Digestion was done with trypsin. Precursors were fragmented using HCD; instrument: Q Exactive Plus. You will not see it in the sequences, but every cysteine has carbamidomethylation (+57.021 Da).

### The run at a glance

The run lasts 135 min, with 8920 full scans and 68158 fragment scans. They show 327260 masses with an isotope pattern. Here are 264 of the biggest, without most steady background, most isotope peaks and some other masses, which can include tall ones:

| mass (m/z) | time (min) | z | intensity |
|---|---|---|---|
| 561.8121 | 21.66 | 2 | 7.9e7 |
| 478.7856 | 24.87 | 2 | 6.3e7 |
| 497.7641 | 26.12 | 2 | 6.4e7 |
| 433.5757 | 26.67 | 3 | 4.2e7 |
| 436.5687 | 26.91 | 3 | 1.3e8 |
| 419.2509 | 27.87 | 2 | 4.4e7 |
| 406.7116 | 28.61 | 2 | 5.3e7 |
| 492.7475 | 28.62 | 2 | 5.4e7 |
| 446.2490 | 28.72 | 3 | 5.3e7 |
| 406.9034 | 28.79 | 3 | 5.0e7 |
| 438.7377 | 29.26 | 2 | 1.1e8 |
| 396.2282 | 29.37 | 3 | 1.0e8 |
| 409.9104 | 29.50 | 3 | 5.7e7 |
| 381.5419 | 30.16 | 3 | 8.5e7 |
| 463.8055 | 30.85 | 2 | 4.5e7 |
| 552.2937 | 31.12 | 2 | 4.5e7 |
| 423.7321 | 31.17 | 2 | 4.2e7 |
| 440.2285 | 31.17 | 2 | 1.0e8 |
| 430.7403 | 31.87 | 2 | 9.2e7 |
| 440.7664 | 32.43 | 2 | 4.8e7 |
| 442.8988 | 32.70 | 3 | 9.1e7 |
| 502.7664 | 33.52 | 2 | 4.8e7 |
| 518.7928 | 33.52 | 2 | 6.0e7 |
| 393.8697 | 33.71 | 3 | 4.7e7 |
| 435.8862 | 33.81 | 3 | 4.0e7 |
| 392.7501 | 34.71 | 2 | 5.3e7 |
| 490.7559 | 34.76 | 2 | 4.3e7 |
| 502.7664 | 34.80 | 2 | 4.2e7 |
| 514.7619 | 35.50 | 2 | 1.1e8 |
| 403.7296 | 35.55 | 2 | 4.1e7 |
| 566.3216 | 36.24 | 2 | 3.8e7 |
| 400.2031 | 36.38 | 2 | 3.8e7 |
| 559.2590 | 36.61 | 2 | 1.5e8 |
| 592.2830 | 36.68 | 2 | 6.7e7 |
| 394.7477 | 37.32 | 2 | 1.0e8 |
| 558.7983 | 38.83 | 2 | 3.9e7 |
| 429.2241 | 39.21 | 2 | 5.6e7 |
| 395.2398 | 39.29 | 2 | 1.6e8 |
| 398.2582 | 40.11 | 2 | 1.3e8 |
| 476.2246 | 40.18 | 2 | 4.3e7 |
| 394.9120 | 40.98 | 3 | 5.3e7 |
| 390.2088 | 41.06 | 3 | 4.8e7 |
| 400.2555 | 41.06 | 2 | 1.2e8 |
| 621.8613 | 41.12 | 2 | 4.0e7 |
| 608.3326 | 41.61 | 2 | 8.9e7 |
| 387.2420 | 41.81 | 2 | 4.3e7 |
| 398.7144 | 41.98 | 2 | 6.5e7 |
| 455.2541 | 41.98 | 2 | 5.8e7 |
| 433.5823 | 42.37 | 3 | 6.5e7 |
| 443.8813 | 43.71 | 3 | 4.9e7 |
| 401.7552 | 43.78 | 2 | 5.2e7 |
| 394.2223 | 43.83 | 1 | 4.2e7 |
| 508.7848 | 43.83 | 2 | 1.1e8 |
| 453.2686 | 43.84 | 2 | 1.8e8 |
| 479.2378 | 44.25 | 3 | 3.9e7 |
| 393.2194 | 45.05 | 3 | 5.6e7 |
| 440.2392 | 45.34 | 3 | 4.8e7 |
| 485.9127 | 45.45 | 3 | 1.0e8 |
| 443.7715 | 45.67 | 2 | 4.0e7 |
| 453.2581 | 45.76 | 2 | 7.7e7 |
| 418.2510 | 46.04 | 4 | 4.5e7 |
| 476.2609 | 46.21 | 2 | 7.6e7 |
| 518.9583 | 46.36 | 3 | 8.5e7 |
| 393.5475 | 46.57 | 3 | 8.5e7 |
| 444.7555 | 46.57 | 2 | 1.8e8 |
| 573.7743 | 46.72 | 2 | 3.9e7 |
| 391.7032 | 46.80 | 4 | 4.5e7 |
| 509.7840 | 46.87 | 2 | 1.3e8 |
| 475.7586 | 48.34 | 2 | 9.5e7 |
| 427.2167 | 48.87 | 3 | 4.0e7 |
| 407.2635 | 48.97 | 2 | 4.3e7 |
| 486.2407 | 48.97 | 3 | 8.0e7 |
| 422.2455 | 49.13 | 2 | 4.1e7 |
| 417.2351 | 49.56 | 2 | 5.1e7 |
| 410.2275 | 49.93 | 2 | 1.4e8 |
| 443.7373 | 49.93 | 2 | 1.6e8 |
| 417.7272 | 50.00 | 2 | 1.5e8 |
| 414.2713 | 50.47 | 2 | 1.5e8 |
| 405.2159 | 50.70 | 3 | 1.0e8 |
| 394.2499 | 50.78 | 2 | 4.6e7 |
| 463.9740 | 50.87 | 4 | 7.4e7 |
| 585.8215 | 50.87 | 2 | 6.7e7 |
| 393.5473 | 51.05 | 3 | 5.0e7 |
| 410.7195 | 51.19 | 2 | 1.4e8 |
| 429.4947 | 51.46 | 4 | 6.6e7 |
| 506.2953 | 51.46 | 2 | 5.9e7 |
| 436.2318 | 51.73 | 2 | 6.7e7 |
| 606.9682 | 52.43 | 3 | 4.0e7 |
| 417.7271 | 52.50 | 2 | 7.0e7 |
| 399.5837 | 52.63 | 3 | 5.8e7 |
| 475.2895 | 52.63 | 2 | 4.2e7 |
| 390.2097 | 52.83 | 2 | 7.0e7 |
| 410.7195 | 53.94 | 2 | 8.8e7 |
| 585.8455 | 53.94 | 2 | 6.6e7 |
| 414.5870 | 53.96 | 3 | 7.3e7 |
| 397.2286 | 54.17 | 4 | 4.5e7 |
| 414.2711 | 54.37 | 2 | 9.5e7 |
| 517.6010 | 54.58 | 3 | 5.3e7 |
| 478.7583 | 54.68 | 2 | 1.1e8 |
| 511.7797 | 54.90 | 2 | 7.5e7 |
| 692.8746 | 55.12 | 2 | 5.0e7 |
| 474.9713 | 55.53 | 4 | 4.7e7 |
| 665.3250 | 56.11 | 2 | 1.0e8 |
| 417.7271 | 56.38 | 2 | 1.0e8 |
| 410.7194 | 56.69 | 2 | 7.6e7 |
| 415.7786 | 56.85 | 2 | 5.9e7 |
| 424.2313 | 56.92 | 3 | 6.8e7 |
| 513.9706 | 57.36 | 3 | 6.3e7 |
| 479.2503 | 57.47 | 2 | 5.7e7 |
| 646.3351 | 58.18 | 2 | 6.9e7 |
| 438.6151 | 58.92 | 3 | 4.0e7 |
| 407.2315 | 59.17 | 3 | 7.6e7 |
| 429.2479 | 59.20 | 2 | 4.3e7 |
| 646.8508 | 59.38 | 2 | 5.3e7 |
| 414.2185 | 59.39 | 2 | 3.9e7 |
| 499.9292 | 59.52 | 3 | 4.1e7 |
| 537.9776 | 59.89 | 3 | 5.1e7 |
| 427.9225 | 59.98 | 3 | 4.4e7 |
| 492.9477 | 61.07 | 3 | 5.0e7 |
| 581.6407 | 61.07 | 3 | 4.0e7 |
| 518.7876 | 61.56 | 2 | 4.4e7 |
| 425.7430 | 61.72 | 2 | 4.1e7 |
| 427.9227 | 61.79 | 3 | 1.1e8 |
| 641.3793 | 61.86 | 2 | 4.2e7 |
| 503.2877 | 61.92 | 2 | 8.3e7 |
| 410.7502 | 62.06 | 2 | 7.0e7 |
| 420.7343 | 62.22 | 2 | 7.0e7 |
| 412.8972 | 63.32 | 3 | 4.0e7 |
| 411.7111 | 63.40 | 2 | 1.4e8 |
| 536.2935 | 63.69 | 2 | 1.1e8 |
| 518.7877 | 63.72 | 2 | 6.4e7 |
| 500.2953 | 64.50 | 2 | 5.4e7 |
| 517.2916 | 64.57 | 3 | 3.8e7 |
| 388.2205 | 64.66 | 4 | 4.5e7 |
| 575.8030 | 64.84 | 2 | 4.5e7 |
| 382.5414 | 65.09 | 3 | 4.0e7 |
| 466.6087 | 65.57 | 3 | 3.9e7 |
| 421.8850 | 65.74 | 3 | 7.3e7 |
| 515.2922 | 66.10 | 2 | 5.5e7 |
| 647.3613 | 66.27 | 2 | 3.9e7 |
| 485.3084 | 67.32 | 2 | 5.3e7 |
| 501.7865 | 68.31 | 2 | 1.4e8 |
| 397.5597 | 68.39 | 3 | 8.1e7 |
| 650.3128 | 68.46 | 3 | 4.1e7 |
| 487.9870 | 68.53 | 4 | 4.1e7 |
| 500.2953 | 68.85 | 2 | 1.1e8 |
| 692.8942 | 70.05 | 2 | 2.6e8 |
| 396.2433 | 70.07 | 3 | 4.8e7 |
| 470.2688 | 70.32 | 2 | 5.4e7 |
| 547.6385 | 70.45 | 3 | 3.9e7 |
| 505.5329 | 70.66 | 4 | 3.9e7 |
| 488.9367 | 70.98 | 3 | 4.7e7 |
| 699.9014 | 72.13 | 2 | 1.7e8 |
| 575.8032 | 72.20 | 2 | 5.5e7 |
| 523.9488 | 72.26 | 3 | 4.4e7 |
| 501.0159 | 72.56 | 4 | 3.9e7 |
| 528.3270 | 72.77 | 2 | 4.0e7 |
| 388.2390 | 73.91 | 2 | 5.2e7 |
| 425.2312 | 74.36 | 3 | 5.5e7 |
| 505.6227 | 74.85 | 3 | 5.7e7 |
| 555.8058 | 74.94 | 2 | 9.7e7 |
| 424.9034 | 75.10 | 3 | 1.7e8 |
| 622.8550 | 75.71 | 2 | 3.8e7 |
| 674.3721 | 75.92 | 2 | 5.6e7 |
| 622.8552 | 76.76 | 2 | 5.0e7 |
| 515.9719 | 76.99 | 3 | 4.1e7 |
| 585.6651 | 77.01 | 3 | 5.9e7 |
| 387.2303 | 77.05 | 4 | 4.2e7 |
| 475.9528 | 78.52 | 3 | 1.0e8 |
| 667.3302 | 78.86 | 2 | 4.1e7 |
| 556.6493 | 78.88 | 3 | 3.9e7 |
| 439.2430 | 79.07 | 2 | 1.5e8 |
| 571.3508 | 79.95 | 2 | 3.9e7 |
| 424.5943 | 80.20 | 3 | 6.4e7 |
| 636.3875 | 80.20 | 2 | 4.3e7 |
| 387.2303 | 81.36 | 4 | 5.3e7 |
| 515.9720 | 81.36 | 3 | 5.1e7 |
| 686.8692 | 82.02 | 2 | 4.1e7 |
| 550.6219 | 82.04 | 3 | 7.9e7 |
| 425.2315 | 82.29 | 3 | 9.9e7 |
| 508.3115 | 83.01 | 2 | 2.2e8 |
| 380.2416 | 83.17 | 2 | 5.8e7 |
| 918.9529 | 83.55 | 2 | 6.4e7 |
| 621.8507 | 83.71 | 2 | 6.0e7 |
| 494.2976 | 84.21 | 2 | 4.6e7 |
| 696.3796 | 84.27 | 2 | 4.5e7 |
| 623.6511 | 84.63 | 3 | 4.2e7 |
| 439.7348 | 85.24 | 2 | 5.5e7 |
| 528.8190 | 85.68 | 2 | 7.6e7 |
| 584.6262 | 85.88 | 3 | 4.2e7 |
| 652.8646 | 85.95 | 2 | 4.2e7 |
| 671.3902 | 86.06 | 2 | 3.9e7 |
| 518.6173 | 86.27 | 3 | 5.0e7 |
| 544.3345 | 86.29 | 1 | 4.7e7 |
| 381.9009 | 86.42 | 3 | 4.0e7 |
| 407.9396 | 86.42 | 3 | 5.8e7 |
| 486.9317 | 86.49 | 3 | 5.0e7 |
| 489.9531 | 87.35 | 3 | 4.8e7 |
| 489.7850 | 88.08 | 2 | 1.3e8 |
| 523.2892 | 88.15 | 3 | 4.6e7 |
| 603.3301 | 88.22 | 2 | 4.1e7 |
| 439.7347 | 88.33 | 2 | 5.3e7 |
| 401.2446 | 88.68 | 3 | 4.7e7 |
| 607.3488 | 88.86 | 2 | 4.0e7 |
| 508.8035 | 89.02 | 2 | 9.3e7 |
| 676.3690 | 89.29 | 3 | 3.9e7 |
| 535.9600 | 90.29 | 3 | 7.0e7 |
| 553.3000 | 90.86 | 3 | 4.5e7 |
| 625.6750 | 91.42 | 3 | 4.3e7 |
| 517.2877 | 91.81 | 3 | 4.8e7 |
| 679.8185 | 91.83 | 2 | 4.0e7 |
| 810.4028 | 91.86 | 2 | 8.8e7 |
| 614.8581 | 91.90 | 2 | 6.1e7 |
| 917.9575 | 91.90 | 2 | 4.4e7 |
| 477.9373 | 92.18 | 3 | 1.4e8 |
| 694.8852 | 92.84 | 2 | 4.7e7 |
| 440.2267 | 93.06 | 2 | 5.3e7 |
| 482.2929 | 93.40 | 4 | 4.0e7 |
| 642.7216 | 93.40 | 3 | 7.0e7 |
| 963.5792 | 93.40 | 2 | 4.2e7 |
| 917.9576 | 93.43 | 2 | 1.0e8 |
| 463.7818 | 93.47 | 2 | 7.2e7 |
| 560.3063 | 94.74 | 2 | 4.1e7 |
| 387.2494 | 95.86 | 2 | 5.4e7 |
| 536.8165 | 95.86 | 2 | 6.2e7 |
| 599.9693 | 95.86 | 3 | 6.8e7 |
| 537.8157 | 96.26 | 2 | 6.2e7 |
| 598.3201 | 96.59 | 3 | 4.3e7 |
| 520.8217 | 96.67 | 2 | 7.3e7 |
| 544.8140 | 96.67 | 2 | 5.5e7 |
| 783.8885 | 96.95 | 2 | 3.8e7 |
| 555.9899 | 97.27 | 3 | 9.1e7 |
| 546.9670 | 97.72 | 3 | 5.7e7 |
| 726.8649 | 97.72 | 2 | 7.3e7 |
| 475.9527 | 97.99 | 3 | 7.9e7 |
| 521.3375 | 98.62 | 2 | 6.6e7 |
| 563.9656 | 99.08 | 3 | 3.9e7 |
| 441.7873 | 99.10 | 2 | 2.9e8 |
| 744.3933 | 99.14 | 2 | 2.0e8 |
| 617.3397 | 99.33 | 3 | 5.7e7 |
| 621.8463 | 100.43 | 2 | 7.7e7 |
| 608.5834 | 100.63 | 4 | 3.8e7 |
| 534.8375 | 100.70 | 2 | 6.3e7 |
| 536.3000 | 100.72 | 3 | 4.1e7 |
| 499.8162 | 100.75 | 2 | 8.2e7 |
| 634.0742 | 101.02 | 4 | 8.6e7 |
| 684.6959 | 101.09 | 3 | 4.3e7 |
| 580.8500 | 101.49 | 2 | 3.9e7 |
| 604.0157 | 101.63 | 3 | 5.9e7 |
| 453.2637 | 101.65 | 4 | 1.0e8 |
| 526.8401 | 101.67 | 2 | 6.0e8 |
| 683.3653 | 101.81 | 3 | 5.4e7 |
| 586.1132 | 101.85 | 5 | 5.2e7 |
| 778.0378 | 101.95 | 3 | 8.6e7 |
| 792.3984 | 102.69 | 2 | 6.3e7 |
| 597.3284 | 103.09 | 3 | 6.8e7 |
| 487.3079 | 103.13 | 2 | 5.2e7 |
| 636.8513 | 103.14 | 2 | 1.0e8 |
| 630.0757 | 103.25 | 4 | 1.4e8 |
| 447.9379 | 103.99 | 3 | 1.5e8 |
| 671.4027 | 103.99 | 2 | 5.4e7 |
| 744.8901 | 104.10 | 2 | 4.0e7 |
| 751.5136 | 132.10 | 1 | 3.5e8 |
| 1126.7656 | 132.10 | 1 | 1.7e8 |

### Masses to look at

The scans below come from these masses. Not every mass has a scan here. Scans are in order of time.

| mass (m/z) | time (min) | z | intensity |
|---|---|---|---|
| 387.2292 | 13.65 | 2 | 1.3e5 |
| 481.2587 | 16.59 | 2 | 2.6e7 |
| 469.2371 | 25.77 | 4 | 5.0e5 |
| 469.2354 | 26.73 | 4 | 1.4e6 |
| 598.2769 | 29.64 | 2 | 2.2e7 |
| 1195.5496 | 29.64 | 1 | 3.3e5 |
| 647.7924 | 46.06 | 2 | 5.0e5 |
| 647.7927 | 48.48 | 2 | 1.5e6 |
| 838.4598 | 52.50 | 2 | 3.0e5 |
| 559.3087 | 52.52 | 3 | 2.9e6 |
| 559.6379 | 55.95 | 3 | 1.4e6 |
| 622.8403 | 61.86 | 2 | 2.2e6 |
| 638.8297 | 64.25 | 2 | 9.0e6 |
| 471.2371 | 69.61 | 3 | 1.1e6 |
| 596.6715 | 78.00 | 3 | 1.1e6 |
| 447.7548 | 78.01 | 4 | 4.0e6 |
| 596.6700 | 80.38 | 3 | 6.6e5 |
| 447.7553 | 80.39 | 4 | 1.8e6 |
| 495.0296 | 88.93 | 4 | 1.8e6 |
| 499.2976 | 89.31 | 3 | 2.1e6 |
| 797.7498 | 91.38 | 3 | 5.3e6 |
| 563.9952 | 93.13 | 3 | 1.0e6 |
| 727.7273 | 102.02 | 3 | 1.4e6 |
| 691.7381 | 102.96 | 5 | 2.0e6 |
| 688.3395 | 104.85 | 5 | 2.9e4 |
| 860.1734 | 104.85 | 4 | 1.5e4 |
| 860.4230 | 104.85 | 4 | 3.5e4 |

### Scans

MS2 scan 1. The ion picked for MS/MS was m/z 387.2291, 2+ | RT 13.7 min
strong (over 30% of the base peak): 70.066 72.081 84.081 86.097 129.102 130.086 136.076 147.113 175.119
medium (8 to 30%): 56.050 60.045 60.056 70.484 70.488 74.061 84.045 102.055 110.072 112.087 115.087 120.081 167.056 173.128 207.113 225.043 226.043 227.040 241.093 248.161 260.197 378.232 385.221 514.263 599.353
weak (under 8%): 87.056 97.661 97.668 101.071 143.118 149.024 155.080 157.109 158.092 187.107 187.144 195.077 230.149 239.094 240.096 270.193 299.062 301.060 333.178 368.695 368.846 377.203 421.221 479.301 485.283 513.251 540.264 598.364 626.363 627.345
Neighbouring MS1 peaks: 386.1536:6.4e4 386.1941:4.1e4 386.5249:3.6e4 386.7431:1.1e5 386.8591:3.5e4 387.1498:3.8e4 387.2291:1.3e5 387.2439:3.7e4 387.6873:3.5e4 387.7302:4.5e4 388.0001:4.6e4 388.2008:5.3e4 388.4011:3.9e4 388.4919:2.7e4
Rank 1: unassigned

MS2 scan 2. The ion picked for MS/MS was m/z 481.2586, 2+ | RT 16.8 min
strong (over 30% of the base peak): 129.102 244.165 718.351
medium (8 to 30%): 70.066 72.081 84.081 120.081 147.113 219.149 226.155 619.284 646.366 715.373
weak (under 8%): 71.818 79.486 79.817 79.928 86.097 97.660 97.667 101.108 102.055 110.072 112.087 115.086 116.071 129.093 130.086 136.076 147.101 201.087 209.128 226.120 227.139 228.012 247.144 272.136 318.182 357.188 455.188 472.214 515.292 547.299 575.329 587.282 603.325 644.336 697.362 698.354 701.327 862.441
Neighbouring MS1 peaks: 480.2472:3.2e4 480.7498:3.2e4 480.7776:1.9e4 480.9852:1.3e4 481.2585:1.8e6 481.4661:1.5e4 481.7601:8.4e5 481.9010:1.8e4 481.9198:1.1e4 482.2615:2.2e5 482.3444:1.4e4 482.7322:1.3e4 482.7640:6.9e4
Rank 1: VFAERDPK (almost certain, 99%)
Marked peaks:
m/z 147.113: y1
m/z 244.165: y2
m/z 515.292: y4
m/z 644.336: y5
m/z 715.373: y6
m/z 862.441: y7
m/z 247.144: b2
m/z 318.182: b3
m/z 603.325: b5
m/z 718.351: b6
m/z 129.102: y1-H2O
m/z 130.086: y1-NH3
m/z 226.155: y2-H2O
m/z 227.139: y2-NH3
m/z 697.362: y6-H2O
m/z 701.327: b6-NH3
m/z 219.149: a2
m/z 575.329: a5
m/z 201.087: internal AE
m/z 272.136: internal RD
m/z 357.188: internal AER
m/z 472.214: internal AERD
m/z 70.066: immonium P
m/z 72.081: immonium V
m/z 84.081: immonium K-NH3
m/z 101.108: immonium K
m/z 102.055: immonium E
m/z 112.087: immonium R-NH3
m/z 120.081: immonium F

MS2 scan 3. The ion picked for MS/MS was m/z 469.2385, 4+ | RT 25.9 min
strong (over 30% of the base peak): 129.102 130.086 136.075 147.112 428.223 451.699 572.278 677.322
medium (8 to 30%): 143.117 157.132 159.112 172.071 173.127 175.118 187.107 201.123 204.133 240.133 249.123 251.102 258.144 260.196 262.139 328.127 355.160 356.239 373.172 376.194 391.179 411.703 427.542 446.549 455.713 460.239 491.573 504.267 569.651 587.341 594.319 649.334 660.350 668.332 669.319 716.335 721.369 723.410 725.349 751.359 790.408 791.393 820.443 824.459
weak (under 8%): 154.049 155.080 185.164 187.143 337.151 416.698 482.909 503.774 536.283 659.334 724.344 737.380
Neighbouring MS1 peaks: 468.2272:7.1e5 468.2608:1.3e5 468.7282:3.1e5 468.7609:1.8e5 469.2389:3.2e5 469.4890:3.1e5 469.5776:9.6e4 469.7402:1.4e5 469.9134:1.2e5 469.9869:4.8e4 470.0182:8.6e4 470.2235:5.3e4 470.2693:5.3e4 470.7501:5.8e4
Rank 1: RVGDSRPYPDHGYVQK (highly likely, 90%)
Marked peaks:
m/z 147.112: y1
m/z 594.319: y5
m/z 482.909: y12^3
m/z 428.223: b4
m/z 572.278: b10^2
m/z 427.542: b11^3
m/z 669.319: b12^2
m/z 446.549: b12^3
m/z 129.102: y1-H2O
m/z 130.086: y1-NH3
m/z 258.144: y2-NH3
m/z 249.123: b5-H2O^2
m/z 376.194: b7-NH3^2
m/z 136.075: immonium Y

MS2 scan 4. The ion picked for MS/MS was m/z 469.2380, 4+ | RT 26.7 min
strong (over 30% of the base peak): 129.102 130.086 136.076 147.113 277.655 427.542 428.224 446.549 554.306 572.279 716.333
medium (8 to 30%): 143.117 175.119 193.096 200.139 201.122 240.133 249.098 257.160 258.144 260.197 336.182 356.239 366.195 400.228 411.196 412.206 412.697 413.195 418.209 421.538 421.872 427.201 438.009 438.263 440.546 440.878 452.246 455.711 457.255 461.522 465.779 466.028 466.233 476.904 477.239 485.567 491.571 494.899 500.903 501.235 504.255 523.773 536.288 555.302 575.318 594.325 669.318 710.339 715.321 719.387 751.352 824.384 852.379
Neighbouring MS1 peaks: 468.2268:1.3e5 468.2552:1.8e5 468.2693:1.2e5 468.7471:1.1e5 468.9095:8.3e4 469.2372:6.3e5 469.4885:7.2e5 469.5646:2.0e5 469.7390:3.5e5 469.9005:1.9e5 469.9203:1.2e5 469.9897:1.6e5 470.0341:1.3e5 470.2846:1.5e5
The same precursor as scan 3. Shared peaks include that scan's b4, b10^2, b11^3, b12^2, b12^3, y1 and y5.
Rank 1: RVGDSRPYPDHGYVQK (almost certain, 99%)
Marked peaks:
m/z 147.113: y1
m/z 594.325: y5
m/z 366.195: y6^2
m/z 428.224: b4
m/z 336.182: b6^2
m/z 572.279: b10^2
m/z 427.542: b11^3
m/z 669.318: b12^2
m/z 446.549: b12^3
m/z 500.903: b13^3
m/z 129.102: y1-H2O
m/z 130.086: y1-NH3
m/z 257.160: y2-H2O
m/z 258.144: y2-NH3
m/z 411.196: b4-NH3
m/z 400.228: a4
m/z 504.255: internal SRPY
m/z 136.076: immonium Y
m/z 501.235: b13^3 iso1

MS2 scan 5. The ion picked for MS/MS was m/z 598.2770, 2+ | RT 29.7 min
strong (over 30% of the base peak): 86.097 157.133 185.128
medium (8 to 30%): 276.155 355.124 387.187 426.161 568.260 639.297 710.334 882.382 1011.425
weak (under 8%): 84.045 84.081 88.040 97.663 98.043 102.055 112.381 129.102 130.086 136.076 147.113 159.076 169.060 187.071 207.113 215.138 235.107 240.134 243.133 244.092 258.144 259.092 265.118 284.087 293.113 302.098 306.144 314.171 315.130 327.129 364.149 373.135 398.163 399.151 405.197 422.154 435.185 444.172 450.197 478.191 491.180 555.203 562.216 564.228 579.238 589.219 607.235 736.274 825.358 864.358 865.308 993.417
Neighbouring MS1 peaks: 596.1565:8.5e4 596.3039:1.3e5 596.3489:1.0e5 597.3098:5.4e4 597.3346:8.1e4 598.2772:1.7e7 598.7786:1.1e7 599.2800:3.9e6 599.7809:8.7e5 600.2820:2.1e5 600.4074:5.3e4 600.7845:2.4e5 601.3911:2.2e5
Rank 1: ALEGDAAYEEK (almost certain, 99%)
Marked peaks:
m/z 147.113: y1
m/z 276.155: y2
m/z 405.197: y3
m/z 568.260: y4
m/z 639.297: y5
m/z 710.334: y6
m/z 825.358: y7
m/z 882.382: y8
m/z 1011.425: y9
m/z 185.128: b2
m/z 314.171: b3
m/z 129.102: y1-H2O
m/z 130.086: y1-NH3
m/z 258.144: y2-H2O
m/z 387.187: y3-H2O
m/z 993.417: y9-H2O
m/z 157.133: a2
m/z 159.076: internal EG-CO
m/z 169.060: internal EG-H2O
m/z 187.071: internal EG
m/z 207.113: internal AY-CO
m/z 215.138: internal LE-CO
m/z 235.107: internal AY
m/z 243.133: internal LE
m/z 244.092: internal GDA
m/z 259.092: internal EE
m/z 265.118: internal YE-CO
m/z 284.087: internal EGD-H2O
m/z 293.113: internal YE
m/z 302.098: internal EGD
m/z 306.144: internal AAY
m/z 315.130: internal GDAA
m/z 364.149: internal AYE
m/z 373.135: internal EGDA
m/z 422.154: internal YEE
m/z 435.185: internal AAYE
m/z 84.045: immonium E-H2O
m/z 84.081: immonium K-NH3
m/z 86.097: immonium L/I
m/z 88.040: immonium D
m/z 102.055: immonium E
m/z 136.076: immonium Y

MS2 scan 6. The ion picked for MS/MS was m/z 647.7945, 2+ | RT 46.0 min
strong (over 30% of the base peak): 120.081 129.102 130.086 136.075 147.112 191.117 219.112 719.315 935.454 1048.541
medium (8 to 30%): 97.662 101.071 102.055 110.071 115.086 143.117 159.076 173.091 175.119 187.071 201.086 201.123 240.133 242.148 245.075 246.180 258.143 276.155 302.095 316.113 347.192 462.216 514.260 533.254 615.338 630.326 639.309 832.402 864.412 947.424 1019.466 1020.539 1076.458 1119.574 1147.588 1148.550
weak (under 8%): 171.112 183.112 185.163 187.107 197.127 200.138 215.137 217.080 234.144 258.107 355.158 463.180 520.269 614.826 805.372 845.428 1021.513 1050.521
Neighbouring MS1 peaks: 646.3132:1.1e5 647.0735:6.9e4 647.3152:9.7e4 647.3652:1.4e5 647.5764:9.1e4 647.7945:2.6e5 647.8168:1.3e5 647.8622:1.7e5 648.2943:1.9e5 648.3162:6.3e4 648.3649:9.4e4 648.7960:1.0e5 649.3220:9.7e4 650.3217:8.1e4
Rank 1: FAEDLGEADAEK (almost certain, 99%)
Marked peaks:
m/z 147.112: y1
m/z 276.155: y2
m/z 347.192: y3
m/z 462.216: y4
m/z 533.254: y5
m/z 719.315: y7
m/z 832.402: y8
m/z 947.424: y9
m/z 1076.458: y10
m/z 219.112: b2
m/z 463.180: b4
m/z 129.102: y1-H2O
m/z 130.086: y1-NH3
m/z 258.143: y2-H2O
m/z 191.117: a2
m/z 143.117: internal LG-CO
m/z 159.076: internal GE-CO
m/z 171.112: internal LG
m/z 173.091: internal AE-CO
m/z 187.071: internal GE
m/z 201.086: internal AE
m/z 217.080: internal ED-CO
m/z 245.075: internal ED
m/z 258.107: internal GEA
m/z 316.113: internal AED
m/z 102.055: immonium E
m/z 120.081: immonium F

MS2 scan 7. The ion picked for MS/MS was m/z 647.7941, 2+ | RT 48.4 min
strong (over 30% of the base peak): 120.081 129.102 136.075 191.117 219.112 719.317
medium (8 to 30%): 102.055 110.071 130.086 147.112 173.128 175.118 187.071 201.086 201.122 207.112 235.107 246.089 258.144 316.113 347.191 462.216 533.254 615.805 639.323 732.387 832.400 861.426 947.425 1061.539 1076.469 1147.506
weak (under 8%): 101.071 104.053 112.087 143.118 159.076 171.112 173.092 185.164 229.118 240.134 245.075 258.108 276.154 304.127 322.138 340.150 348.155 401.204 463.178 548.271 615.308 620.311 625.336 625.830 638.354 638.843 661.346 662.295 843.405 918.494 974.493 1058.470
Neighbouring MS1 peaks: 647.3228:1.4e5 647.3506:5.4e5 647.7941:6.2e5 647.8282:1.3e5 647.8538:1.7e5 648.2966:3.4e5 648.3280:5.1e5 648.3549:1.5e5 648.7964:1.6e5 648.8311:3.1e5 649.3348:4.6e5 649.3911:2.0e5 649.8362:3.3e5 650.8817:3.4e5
Same precursor as scan 6, but 2 min later. The peaks in common include scan 6's y2, y3, y4, y5, y7, y8, y9 and y10.
Rank 1: FAEDLGEADAEK (almost certain, 99%)
Marked peaks:
m/z 147.112: y1
m/z 276.154: y2
m/z 347.191: y3
m/z 462.216: y4
m/z 533.254: y5
m/z 662.295: y6
m/z 719.317: y7
m/z 832.400: y8
m/z 947.425: y9
m/z 1076.469: y10
m/z 1147.506: y11
m/z 219.112: b2
m/z 348.155: b3
m/z 463.178: b4
m/z 129.102: y1-H2O
m/z 130.086: y1-NH3
m/z 258.144: y2-H2O
m/z 191.117: a2
m/z 143.118: internal LG-CO
m/z 159.076: internal GE-CO
m/z 171.112: internal LG
m/z 173.092: internal AE-CO
m/z 187.071: internal GE
m/z 201.086: internal AE
m/z 201.122: internal DL-CO
m/z 229.118: internal DL
m/z 245.075: internal ED
m/z 258.108: internal GEA
m/z 316.113: internal AED
m/z 102.055: immonium E
m/z 120.081: immonium F

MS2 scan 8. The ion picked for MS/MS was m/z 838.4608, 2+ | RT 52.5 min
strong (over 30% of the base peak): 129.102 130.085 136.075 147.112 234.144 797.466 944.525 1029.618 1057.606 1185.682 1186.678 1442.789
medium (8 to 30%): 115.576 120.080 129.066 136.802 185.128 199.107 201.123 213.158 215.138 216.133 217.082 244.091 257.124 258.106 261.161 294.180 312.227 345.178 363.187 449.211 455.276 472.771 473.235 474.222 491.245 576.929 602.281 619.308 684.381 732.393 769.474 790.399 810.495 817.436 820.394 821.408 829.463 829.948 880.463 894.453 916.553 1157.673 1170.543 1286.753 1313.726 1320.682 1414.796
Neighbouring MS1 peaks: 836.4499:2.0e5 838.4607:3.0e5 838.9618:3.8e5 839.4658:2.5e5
Rank 1: IARNTQLFIQQESK (almost certain, 99%)
Marked peaks:
m/z 147.112: y1
m/z 234.144: y2
m/z 363.187: y3
m/z 491.245: y4
m/z 619.308: y5
m/z 732.393: y6
m/z 185.128: b2
m/z 455.276: b4
m/z 684.381: b6
m/z 797.466: b7
m/z 944.525: b8
m/z 472.771: b8^2
m/z 1057.606: b9
m/z 1185.682: b10
m/z 1313.726: b11
m/z 1442.789: b12
m/z 129.102: y1-H2O
m/z 130.085: y1-NH3
m/z 216.133: y2-H2O
m/z 345.178: y3-H2O
m/z 473.235: y4-H2O
m/z 474.222: y4-NH3
m/z 602.281: y5-NH3
m/z 1029.618: a9
m/z 1157.673: a10
m/z 829.463: prec-H2O^2
m/z 829.948: prec-NH3^2
m/z 217.082: internal ES
m/z 257.124: internal QQ
m/z 258.106: internal QE
m/z 261.161: internal LF
m/z 120.080: immonium F
m/z 1186.678: b10 iso1

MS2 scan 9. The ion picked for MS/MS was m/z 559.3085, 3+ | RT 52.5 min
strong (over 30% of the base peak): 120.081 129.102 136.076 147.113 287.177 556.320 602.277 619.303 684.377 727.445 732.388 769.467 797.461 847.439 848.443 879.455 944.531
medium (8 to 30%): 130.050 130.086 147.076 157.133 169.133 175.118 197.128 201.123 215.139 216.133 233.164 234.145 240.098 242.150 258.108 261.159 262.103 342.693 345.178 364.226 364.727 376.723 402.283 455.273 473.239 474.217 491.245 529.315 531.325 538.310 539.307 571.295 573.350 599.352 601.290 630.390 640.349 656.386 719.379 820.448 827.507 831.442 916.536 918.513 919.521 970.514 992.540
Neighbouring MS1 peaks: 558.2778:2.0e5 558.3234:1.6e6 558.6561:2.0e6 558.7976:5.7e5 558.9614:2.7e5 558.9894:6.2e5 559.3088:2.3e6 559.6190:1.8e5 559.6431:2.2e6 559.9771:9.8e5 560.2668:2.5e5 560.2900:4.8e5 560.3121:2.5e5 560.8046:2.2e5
The same neutral mass as scan 8, in a different charge state and at about the same time. The peaks in common include that scan's b6, b7, b8, y1, y2, y4, y5 and y6.
Rank 1: IARNTQLFIQQESK (almost certain, 99%)
Marked peaks:
m/z 147.113: y1
m/z 234.145: y2
m/z 491.245: y4
m/z 619.303: y5
m/z 732.388: y6
m/z 879.455: y7
m/z 992.540: y8
m/z 455.273: b4
m/z 556.320: b5
m/z 684.377: b6
m/z 342.693: b6^2
m/z 797.461: b7
m/z 944.531: b8
m/z 529.315: b9^2
m/z 129.102: y1-H2O
m/z 130.086: y1-NH3
m/z 216.133: y2-H2O
m/z 345.178: y3-H2O
m/z 473.239: y4-H2O
m/z 474.217: y4-NH3
m/z 601.290: y5-H2O
m/z 602.277: y5-NH3
m/z 538.310: b5-H2O
m/z 157.133: a2
m/z 656.386: a6
m/z 769.467: a7
m/z 916.536: a8
m/z 233.164: internal LF-CO
m/z 240.098: internal QE-H2O
m/z 242.150: internal QL
m/z 258.108: internal QE
m/z 261.159: internal LF
m/z 120.081: immonium F

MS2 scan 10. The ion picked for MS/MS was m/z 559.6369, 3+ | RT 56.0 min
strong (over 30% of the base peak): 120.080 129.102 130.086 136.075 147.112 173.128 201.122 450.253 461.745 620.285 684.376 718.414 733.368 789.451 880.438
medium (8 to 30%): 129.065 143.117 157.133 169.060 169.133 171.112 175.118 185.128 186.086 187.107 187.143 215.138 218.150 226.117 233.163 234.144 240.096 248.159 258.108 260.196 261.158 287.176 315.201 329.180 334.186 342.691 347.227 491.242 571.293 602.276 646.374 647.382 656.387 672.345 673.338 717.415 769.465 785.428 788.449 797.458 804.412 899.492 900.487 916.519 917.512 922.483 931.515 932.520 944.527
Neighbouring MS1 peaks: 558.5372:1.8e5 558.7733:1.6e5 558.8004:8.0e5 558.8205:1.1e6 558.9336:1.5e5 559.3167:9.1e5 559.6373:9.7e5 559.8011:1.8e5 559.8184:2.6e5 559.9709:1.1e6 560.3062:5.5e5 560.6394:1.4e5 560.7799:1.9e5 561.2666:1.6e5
Against scan 8, the neutral mass is about 0.98 Da heavier. Shared peaks include that scan's b2, b6, b7, b8, y1, y2 and y4. Moved by the same mass: scan 8's y5 to 620.285, y6 to 733.368.
Rank 1: IARNTQLFIQ[Deamidated]QESK (highly likely, 95%)
Marked peaks:
m/z 147.112: y1
m/z 234.144: y2
m/z 491.242: y4
m/z 620.285: y5
m/z 733.368: y6
m/z 880.438: y7
m/z 185.128: b2
m/z 684.376: b6
m/z 342.691: b6^2
m/z 797.458: b7
m/z 944.527: b8
m/z 129.102: y1-H2O
m/z 130.086: y1-NH3
m/z 602.276: y5-H2O
m/z 157.133: a2
m/z 769.465: a7
m/z 120.080: immonium F

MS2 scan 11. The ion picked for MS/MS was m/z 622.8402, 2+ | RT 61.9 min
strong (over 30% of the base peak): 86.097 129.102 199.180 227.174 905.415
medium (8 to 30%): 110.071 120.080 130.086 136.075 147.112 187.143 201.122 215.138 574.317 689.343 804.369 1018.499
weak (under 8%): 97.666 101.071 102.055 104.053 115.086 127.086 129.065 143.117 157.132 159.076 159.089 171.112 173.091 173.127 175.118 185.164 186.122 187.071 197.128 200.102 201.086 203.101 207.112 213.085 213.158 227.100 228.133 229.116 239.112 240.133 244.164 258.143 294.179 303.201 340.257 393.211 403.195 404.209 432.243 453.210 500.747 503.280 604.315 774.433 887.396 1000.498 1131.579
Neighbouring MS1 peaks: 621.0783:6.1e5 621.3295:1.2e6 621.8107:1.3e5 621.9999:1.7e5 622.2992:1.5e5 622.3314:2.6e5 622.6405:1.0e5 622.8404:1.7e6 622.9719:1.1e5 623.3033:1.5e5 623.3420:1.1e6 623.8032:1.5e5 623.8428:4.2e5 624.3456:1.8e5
Rank 1: ILITDDAAEGVK (almost certain, 99%)
Marked peaks:
m/z 147.112: y1
m/z 303.201: y3
m/z 432.243: y4
m/z 503.280: y5
m/z 574.317: y6
m/z 689.343: y7
m/z 804.369: y8
m/z 905.415: y9
m/z 453.210: y9^2
m/z 1018.499: y10
m/z 1131.579: y11
m/z 227.174: b2
m/z 340.257: b3
m/z 129.102: y1-H2O
m/z 130.086: y1-NH3
m/z 1000.498: y10-H2O
m/z 500.747: y10-H2O^2
m/z 199.180: a2
m/z 159.076: internal DA-CO
m/z 173.091: internal AE-CO
m/z 187.071: internal DA
m/z 187.143: internal IT-CO
m/z 197.128: internal IT-H2O
m/z 201.086: internal AE
m/z 215.138: internal IT
m/z 86.097: immonium L/I
m/z 102.055: immonium E

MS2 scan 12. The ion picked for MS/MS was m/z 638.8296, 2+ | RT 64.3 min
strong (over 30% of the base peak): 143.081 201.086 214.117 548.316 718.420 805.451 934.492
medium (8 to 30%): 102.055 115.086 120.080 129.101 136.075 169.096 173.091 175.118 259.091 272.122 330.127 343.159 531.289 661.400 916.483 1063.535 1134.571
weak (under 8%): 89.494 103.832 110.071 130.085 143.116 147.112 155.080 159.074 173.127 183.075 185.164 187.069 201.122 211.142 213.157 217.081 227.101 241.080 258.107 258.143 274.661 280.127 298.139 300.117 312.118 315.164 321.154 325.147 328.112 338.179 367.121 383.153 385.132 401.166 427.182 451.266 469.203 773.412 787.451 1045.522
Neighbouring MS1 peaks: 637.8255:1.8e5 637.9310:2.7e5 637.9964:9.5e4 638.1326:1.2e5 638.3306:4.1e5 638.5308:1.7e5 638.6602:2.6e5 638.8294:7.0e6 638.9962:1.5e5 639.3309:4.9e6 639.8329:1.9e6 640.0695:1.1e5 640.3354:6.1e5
Rank 1: AAAEESGLPLYR (almost certain, 99%)
Marked peaks:
m/z 175.118: y1
m/z 338.179: y2
m/z 451.266: y3
m/z 548.316: y4
m/z 661.400: y5
m/z 718.420: y6
m/z 805.451: y7
m/z 934.492: y8
m/z 1063.535: y9
m/z 1134.571: y10
m/z 143.081: b2
m/z 214.117: b3
m/z 343.159: b4
m/z 321.154: y2-NH3
m/z 531.289: y4-NH3
m/z 916.483: y8-H2O
m/z 1045.522: y9-H2O
m/z 325.147: b4-H2O
m/z 115.086: a2
m/z 315.164: a4
m/z 173.091: internal AE-CO
m/z 183.075: internal AE-H2O
m/z 201.086: internal AE
m/z 211.142: internal LP
m/z 217.081: internal ES
m/z 241.080: internal EE-H2O
m/z 258.143: internal SGL
m/z 259.091: internal EE
m/z 272.122: internal AAE
m/z 312.118: internal AEE-H2O
m/z 330.127: internal AEE
m/z 401.166: internal AAEE
m/z 102.055: immonium E
m/z 136.075: immonium Y

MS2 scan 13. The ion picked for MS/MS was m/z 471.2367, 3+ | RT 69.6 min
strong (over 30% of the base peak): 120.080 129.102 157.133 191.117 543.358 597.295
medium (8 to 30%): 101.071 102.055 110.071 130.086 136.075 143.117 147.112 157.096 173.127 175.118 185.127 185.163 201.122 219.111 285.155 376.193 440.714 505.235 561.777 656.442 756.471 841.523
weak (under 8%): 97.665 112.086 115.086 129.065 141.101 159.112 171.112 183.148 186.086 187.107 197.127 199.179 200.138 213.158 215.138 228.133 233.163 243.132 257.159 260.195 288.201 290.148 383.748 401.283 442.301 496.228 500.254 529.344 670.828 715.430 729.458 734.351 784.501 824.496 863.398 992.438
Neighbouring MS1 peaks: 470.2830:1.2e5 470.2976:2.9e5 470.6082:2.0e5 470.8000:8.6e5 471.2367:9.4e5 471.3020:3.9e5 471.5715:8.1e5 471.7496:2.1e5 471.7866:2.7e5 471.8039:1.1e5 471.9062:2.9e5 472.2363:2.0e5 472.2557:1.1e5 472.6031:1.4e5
Rank 1: AFAIEESFGRER (almost certain, 99%)
Marked peaks:
m/z 175.118: y1
m/z 376.193: y6^2
m/z 440.714: y7^2
m/z 505.235: y8^2
m/z 561.777: y9^2
m/z 597.295: y10^2
m/z 670.828: y11^2
m/z 219.111: b2
m/z 290.148: b3
m/z 500.254: y4-NH3
m/z 734.351: y6-NH3
m/z 863.398: y7-NH3
m/z 992.438: y8-NH3
m/z 496.228: y8-H2O^2
m/z 191.117: a2
m/z 157.133: internal AI-CO
m/z 185.127: internal AI
m/z 215.138: internal IE-CO
m/z 243.132: internal IE
m/z 102.055: immonium E
m/z 112.086: immonium R-NH3
m/z 120.080: immonium F

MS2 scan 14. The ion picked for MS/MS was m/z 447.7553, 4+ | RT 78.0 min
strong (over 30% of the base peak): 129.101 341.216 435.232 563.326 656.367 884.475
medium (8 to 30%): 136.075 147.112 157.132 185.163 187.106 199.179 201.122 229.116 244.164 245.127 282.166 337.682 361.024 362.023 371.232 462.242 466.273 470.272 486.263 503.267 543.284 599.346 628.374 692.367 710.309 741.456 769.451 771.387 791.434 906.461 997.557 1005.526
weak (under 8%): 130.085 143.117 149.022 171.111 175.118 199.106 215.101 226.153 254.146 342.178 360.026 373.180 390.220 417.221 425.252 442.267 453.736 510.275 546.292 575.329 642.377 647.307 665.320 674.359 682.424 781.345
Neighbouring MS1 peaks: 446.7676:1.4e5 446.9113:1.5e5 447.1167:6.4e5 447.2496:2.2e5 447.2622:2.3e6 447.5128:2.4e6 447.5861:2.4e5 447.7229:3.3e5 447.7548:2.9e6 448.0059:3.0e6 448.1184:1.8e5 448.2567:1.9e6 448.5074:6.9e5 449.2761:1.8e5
Rank 1: ILRTN[Deamidated]GILDVEPYRK (highly likely, 95%)
Marked peaks:
m/z 147.112: y1
m/z 466.273: y3
m/z 563.326: y4
m/z 282.166: y4^2
m/z 692.367: y5
m/z 791.434: y6
m/z 906.461: y7
m/z 453.736: y7^2
m/z 510.275: y8^2
m/z 599.346: b5
m/z 656.367: b6
m/z 769.451: b7
m/z 997.557: b9
m/z 129.101: y1-H2O
m/z 130.085: y1-NH3
m/z 674.359: y5-H2O
m/z 337.682: y5-H2O^2
m/z 199.179: a2
m/z 628.374: a6
m/z 741.456: a7
m/z 143.117: internal GI-CO
m/z 171.111: internal GI
m/z 187.106: internal DV-CO
m/z 201.122: internal LD-CO
m/z 215.101: internal DV
m/z 229.116: internal LD
m/z 373.180: internal RTN[Deamidated]
m/z 417.221: internal PYR
m/z 486.263: internal LRTN[Deamidated]
m/z 136.075: immonium Y

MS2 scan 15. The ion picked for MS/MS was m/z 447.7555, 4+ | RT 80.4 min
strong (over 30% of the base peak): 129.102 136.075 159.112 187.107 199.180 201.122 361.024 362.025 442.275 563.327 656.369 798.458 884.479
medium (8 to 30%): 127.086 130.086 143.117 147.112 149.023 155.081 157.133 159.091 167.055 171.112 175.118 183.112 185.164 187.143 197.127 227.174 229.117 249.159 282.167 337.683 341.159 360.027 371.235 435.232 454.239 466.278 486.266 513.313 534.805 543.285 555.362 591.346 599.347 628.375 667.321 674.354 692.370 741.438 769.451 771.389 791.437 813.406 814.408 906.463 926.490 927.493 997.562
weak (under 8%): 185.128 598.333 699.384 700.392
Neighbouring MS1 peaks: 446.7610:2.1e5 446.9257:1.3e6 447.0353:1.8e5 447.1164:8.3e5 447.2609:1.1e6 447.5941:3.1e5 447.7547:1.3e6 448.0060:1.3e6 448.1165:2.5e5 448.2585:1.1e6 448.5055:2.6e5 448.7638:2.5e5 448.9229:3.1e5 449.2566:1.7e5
Same precursor as scan 14, but 2 min later. Shared peaks include scan 14's b9, y1, y3, y4, y4^2, y5, y6 and y7.
Rank 1: ILRTN[Deamidated]GILDVEPYRK (highly likely, 95%)
Marked peaks:
m/z 147.112: y1
m/z 466.278: y3
m/z 563.327: y4
m/z 282.167: y4^2
m/z 692.370: y5
m/z 791.437: y6
m/z 906.463: y7
m/z 227.174: b2
m/z 599.347: b5
m/z 656.369: b6
m/z 769.451: b7
m/z 997.562: b9
m/z 129.102: y1-H2O
m/z 130.086: y1-NH3
m/z 674.354: y5-H2O
m/z 337.683: y5-H2O^2
m/z 199.180: a2
m/z 628.375: a6
m/z 486.266: internal LRTN[Deamidated]
m/z 136.075: immonium Y

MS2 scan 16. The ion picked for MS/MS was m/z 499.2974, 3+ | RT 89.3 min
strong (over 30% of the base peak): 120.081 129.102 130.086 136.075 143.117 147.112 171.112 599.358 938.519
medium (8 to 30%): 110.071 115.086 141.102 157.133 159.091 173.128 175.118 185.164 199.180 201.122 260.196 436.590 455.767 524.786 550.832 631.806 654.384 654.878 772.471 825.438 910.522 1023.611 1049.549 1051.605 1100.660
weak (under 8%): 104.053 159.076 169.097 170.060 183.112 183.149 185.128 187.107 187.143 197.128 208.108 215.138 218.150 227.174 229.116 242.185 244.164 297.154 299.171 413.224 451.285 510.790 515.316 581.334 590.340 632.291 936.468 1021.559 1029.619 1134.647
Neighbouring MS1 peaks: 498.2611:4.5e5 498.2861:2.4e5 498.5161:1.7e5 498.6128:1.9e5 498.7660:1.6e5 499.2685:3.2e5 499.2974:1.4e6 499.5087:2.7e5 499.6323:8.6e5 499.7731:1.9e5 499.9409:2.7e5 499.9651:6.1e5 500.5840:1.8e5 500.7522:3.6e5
Rank 1: GLQPAQIRAMGLLK (almost certain, 99%)
Marked peaks:
m/z 147.112: y1
m/z 260.196: y2
m/z 187.143: y3^2
m/z 451.285: y8^2
m/z 1029.619: y9
m/z 515.316: y9^2
m/z 1100.660: y10
m/z 550.832: y10^2
m/z 599.358: y11^2
m/z 171.112: b2
m/z 299.171: b3
m/z 129.102: y1-H2O
m/z 130.086: y1-NH3
m/z 242.185: y2-H2O
m/z 654.878: y12-NH3^2
m/z 1049.549: b10-NH3
m/z 524.786: b10-H2O^2
m/z 143.117: a2
m/z 141.102: internal PA-CO
m/z 169.097: internal PA
m/z 199.180: internal LL-CO
m/z 227.174: internal LL
m/z 297.154: internal QPA
m/z 104.053: immonium M

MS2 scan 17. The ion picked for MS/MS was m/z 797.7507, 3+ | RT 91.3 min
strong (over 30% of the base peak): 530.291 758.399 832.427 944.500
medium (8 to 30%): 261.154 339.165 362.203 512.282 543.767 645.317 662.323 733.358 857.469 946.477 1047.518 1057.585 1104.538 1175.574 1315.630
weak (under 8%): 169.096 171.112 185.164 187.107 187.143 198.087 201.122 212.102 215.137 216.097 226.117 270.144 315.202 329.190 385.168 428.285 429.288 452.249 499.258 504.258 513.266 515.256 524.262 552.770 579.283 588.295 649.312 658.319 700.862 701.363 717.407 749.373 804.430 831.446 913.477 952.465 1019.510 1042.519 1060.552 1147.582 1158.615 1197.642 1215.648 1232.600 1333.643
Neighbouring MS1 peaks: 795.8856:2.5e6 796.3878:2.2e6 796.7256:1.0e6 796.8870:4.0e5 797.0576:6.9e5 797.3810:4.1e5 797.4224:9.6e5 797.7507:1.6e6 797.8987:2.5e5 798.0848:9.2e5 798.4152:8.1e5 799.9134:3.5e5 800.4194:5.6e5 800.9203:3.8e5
Rank 1: DQRVYAVNTGAGTLSVIDPATNK as its M+1 isotope (almost certain, 99%)
Marked peaks:
m/z 261.154: y2
m/z 362.203: y3
m/z 530.291: y5
m/z 645.317: y6
m/z 758.399: y7
m/z 857.469: y8
m/z 944.500: y9
m/z 1057.585: y10
m/z 1215.648: y12
m/z 499.258: b4
m/z 662.323: b5
m/z 733.358: b6
m/z 832.427: b7
m/z 946.477: b8
m/z 1047.518: b9
m/z 524.262: b9^2
m/z 1104.538: b10
m/z 552.770: b10^2
m/z 1175.574: b11
m/z 588.295: b11^2
m/z 1232.600: b12
m/z 1333.643: b13
m/z 512.282: y5-H2O
m/z 513.266: y5-NH3
m/z 1197.642: y12-H2O
m/z 515.256: b9-H2O^2
m/z 543.767: b10-H2O^2
m/z 579.283: b11-H2O^2
m/z 1315.630: b13-H2O
m/z 658.319: b13-H2O^2
m/z 216.097: a2
m/z 804.430: a7
m/z 1147.582: a11
m/z 169.096: internal PA
m/z 171.112: internal AV
m/z 187.107: internal SV
m/z 187.143: internal TL-CO
m/z 201.122: internal LS
m/z 215.137: internal TL
m/z 270.144: internal PAT
m/z 385.168: internal DPAT

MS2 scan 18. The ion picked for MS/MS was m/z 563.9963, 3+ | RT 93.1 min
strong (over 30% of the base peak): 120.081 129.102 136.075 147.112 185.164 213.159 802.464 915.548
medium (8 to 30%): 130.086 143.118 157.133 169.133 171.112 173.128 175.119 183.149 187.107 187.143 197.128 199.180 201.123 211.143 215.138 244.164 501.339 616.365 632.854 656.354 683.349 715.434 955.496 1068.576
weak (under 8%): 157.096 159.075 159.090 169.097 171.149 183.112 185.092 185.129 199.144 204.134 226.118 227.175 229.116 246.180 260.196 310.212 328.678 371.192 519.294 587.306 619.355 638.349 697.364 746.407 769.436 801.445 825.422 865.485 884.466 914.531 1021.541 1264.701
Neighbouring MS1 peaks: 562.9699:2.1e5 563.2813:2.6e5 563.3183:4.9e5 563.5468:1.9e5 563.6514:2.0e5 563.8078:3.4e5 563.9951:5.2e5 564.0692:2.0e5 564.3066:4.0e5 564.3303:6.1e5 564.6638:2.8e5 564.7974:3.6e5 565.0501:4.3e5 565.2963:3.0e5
Rank 1: KSPIPVIADIHFQPK (almost certain, 99%)
Marked peaks:
m/z 147.112: y1
m/z 244.164: y2
m/z 519.294: y4
m/z 656.354: y5
m/z 328.678: y5^2
m/z 769.436: y6
m/z 884.466: y7
m/z 955.496: y8
m/z 1068.576: y9
m/z 1264.701: y11
m/z 632.854: y11^2
m/z 157.096: b3^2
m/z 129.102: y1-H2O
m/z 130.086: y1-NH3
m/z 310.212: internal IPV
m/z 120.081: immonium F

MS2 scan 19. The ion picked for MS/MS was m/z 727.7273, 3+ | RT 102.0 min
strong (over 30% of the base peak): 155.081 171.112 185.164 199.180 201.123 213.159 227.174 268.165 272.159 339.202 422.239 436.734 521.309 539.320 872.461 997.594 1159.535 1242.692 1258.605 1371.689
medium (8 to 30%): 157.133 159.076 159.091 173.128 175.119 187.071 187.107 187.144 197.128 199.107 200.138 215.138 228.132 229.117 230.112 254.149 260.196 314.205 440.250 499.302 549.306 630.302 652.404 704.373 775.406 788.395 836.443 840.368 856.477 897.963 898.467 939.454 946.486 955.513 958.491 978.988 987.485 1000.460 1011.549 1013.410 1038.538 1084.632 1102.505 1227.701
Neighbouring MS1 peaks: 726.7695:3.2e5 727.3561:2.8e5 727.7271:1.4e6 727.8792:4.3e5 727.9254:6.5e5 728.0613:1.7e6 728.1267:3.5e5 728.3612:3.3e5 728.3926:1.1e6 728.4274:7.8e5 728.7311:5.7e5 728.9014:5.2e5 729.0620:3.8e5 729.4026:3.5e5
Rank 1: GITPGLATVLVGDDPASHAYVK (highly likely, 90%)
Marked peaks:
m/z 704.373: y6
m/z 775.406: y7
m/z 872.461: y8
m/z 436.734: y8^2
m/z 987.485: y9
m/z 1102.505: y10
m/z 1159.535: y11
m/z 1258.605: y12
m/z 1371.689: y13
m/z 955.513: y19^2
m/z 171.112: b2
m/z 272.159: b3
m/z 539.320: b6
m/z 897.963: y18-H2O^2
m/z 898.467: y18-NH3^2
m/z 946.486: y19-H2O^2
m/z 254.149: b3-H2O
m/z 521.309: b6-H2O
m/z 268.165: internal PGL
m/z 314.205: internal TVL
m/z 339.202: internal PGLA
m/z 440.250: internal PGLAT

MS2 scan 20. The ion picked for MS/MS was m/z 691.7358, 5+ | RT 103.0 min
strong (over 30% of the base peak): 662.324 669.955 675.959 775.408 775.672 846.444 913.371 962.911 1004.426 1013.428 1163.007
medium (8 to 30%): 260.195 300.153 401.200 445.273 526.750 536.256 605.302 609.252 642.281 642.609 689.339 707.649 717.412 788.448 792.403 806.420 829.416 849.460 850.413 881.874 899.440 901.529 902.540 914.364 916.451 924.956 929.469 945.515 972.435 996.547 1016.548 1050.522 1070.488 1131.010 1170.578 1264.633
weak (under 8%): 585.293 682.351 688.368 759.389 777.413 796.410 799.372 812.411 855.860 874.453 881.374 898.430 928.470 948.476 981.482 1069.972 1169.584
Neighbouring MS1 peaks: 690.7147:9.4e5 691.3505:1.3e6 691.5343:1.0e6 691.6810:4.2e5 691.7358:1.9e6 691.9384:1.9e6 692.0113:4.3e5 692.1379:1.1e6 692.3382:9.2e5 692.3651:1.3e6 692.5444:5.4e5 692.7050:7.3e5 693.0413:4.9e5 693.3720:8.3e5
Rank 1: AGYRTM[Oxidation]MSHRSGETEDVTIADLAVALGCGQIK as its M+1 isotope (about even, 50%); else AGYRTMM[Oxidation]SHRSGETEDVTIADLAVALGCGQIK as its M+1 isotope (about even, 40%)
These differ only in where the modification sits.
Marked peaks for the first candidate:
m/z 260.195: y2
m/z 445.273: y4
m/z 605.302: y5
m/z 662.324: y6
m/z 775.408: y7
m/z 846.444: y8
m/z 945.515: y9
m/z 1016.548: y10
m/z 855.860: b15^2
m/z 913.371: b16^2
m/z 609.252: b16^3
m/z 962.911: b17^2
m/z 642.281: b17^3
m/z 1013.428: b18^2
m/z 675.959: b18^3
m/z 1069.972: b19^2
m/z 1163.007: b21^2
m/z 775.672: b21^3
m/z 829.416: y8-NH3
m/z 928.470: y18-NH3^2
m/z 1004.426: b18-H2O^2
m/z 300.153: internal IAD
m/z 401.200: internal TIAD
m/z 642.609: b17^3 iso1

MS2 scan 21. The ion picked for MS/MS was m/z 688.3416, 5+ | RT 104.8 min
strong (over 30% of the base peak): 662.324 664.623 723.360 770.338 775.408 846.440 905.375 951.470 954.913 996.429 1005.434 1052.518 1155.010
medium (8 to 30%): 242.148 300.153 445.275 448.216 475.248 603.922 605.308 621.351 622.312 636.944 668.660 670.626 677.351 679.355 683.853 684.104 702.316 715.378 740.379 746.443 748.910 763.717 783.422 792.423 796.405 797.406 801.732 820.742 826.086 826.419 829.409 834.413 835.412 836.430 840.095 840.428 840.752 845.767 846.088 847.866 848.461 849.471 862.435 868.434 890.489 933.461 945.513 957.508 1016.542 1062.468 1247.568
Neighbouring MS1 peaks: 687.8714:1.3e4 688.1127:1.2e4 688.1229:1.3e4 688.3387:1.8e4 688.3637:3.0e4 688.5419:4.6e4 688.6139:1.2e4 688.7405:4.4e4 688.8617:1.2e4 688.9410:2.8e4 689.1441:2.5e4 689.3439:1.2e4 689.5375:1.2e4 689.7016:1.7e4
Rank 1: AGYRTMMSHRSGETEDVTIADLAVALGCGQIK (highly likely, 90%)
Marked peaks:
m/z 445.275: y4
m/z 605.308: y5
m/z 662.324: y6
m/z 775.408: y7
m/z 846.440: y8
m/z 945.513: y9
m/z 1016.542: y10
m/z 801.732: y23^3
m/z 847.866: b15^2
m/z 905.375: b16^2
m/z 603.922: b16^3
m/z 954.913: b17^2
m/z 636.944: b17^3
m/z 1005.434: b18^2
m/z 670.626: b18^3
m/z 1155.010: b21^2
m/z 770.338: b21^3
m/z 829.409: y8-NH3
m/z 996.429: b18-H2O^2
m/z 242.148: internal QI
m/z 300.153: internal IAD

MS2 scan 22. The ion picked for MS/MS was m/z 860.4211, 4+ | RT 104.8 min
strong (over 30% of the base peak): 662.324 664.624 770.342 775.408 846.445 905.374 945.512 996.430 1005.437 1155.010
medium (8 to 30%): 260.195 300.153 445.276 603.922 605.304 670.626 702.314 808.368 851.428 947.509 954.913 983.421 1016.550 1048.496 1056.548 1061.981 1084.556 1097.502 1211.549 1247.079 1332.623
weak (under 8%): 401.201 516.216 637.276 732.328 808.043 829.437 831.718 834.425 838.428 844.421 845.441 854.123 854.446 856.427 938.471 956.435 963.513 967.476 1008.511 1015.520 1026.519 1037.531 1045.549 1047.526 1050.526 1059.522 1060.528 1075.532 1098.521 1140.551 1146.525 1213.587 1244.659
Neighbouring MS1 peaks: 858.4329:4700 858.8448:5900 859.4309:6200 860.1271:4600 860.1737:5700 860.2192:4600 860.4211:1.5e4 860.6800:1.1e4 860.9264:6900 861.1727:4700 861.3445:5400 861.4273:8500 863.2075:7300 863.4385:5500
Rank 1: AGYRTMMSHRSGETEDVTIADLAVALGCGQIK as its M+1 isotope (highly likely, 90%)
Marked peaks:
m/z 260.195: y2
m/z 445.276: y4
m/z 605.304: y5
m/z 662.324: y6
m/z 775.408: y7
m/z 846.445: y8
m/z 945.512: y9
m/z 1016.550: y10
m/z 1244.659: y12
m/z 905.374: b16^2
m/z 603.922: b16^3
m/z 954.913: b17^2
m/z 1005.437: b18^2
m/z 670.626: b18^3
m/z 1061.981: b19^2
m/z 1097.502: b20^2
m/z 1155.010: b21^2
m/z 770.342: b21^3
m/z 1211.549: b22^2
m/z 808.043: b22^3
m/z 1247.079: b23^2
m/z 831.718: b23^3
m/z 996.430: b18-H2O^2
m/z 300.153: internal IAD
m/z 401.201: internal TIAD

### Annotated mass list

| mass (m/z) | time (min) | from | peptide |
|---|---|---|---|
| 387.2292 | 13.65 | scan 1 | not assigned |
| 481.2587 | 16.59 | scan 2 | VFAERDPK |
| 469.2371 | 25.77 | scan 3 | RVGDSRPYPDHGYVQK |
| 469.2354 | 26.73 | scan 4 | RVGDSRPYPDHGYVQK |
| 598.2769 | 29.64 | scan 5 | ALEGDAAYEEK |
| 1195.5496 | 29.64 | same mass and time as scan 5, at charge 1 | ALEGDAAYEEK |
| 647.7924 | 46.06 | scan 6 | FAEDLGEADAEK |
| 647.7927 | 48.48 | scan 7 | FAEDLGEADAEK |
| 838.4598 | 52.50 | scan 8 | IARNTQLFIQQESK |
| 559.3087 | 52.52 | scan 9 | IARNTQLFIQQESK |
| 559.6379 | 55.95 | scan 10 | IARNTQLFIQ[Deamidated]QESK |
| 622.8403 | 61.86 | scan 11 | ILITDDAAEGVK |
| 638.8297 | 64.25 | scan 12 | AAAEESGLPLYR |
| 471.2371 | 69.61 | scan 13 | AFAIEESFGRER |
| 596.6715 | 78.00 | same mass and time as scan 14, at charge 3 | ILRTN[Deamidated]GILDVEPYRK |
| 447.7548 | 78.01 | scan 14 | ILRTN[Deamidated]GILDVEPYRK |
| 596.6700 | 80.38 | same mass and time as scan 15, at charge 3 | ILRTN[Deamidated]GILDVEPYRK |
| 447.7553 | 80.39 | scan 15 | ILRTN[Deamidated]GILDVEPYRK |
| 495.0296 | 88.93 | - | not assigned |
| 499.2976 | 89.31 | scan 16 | GLQPAQIRAMGLLK |
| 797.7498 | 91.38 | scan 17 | DQRVYAVNTGAGTLSVIDPATNK as its M+1 isotope |
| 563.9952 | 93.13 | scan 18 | KSPIPVIADIHFQPK |
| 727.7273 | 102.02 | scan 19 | GITPGLATVLVGDDPASHAYVK |
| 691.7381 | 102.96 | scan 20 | AGYRTM[Oxidation]MSHRSGETEDVTIADLAVALGCGQIK as its M+1 isotope (site uncertain) |
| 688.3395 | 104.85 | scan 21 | AGYRTMMSHRSGETEDVTIADLAVALGCGQIK |
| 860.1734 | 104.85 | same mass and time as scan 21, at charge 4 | AGYRTMMSHRSGETEDVTIADLAVALGCGQIK |
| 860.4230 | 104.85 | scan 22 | AGYRTMMSHRSGETEDVTIADLAVALGCGQIK as its M+1 isotope |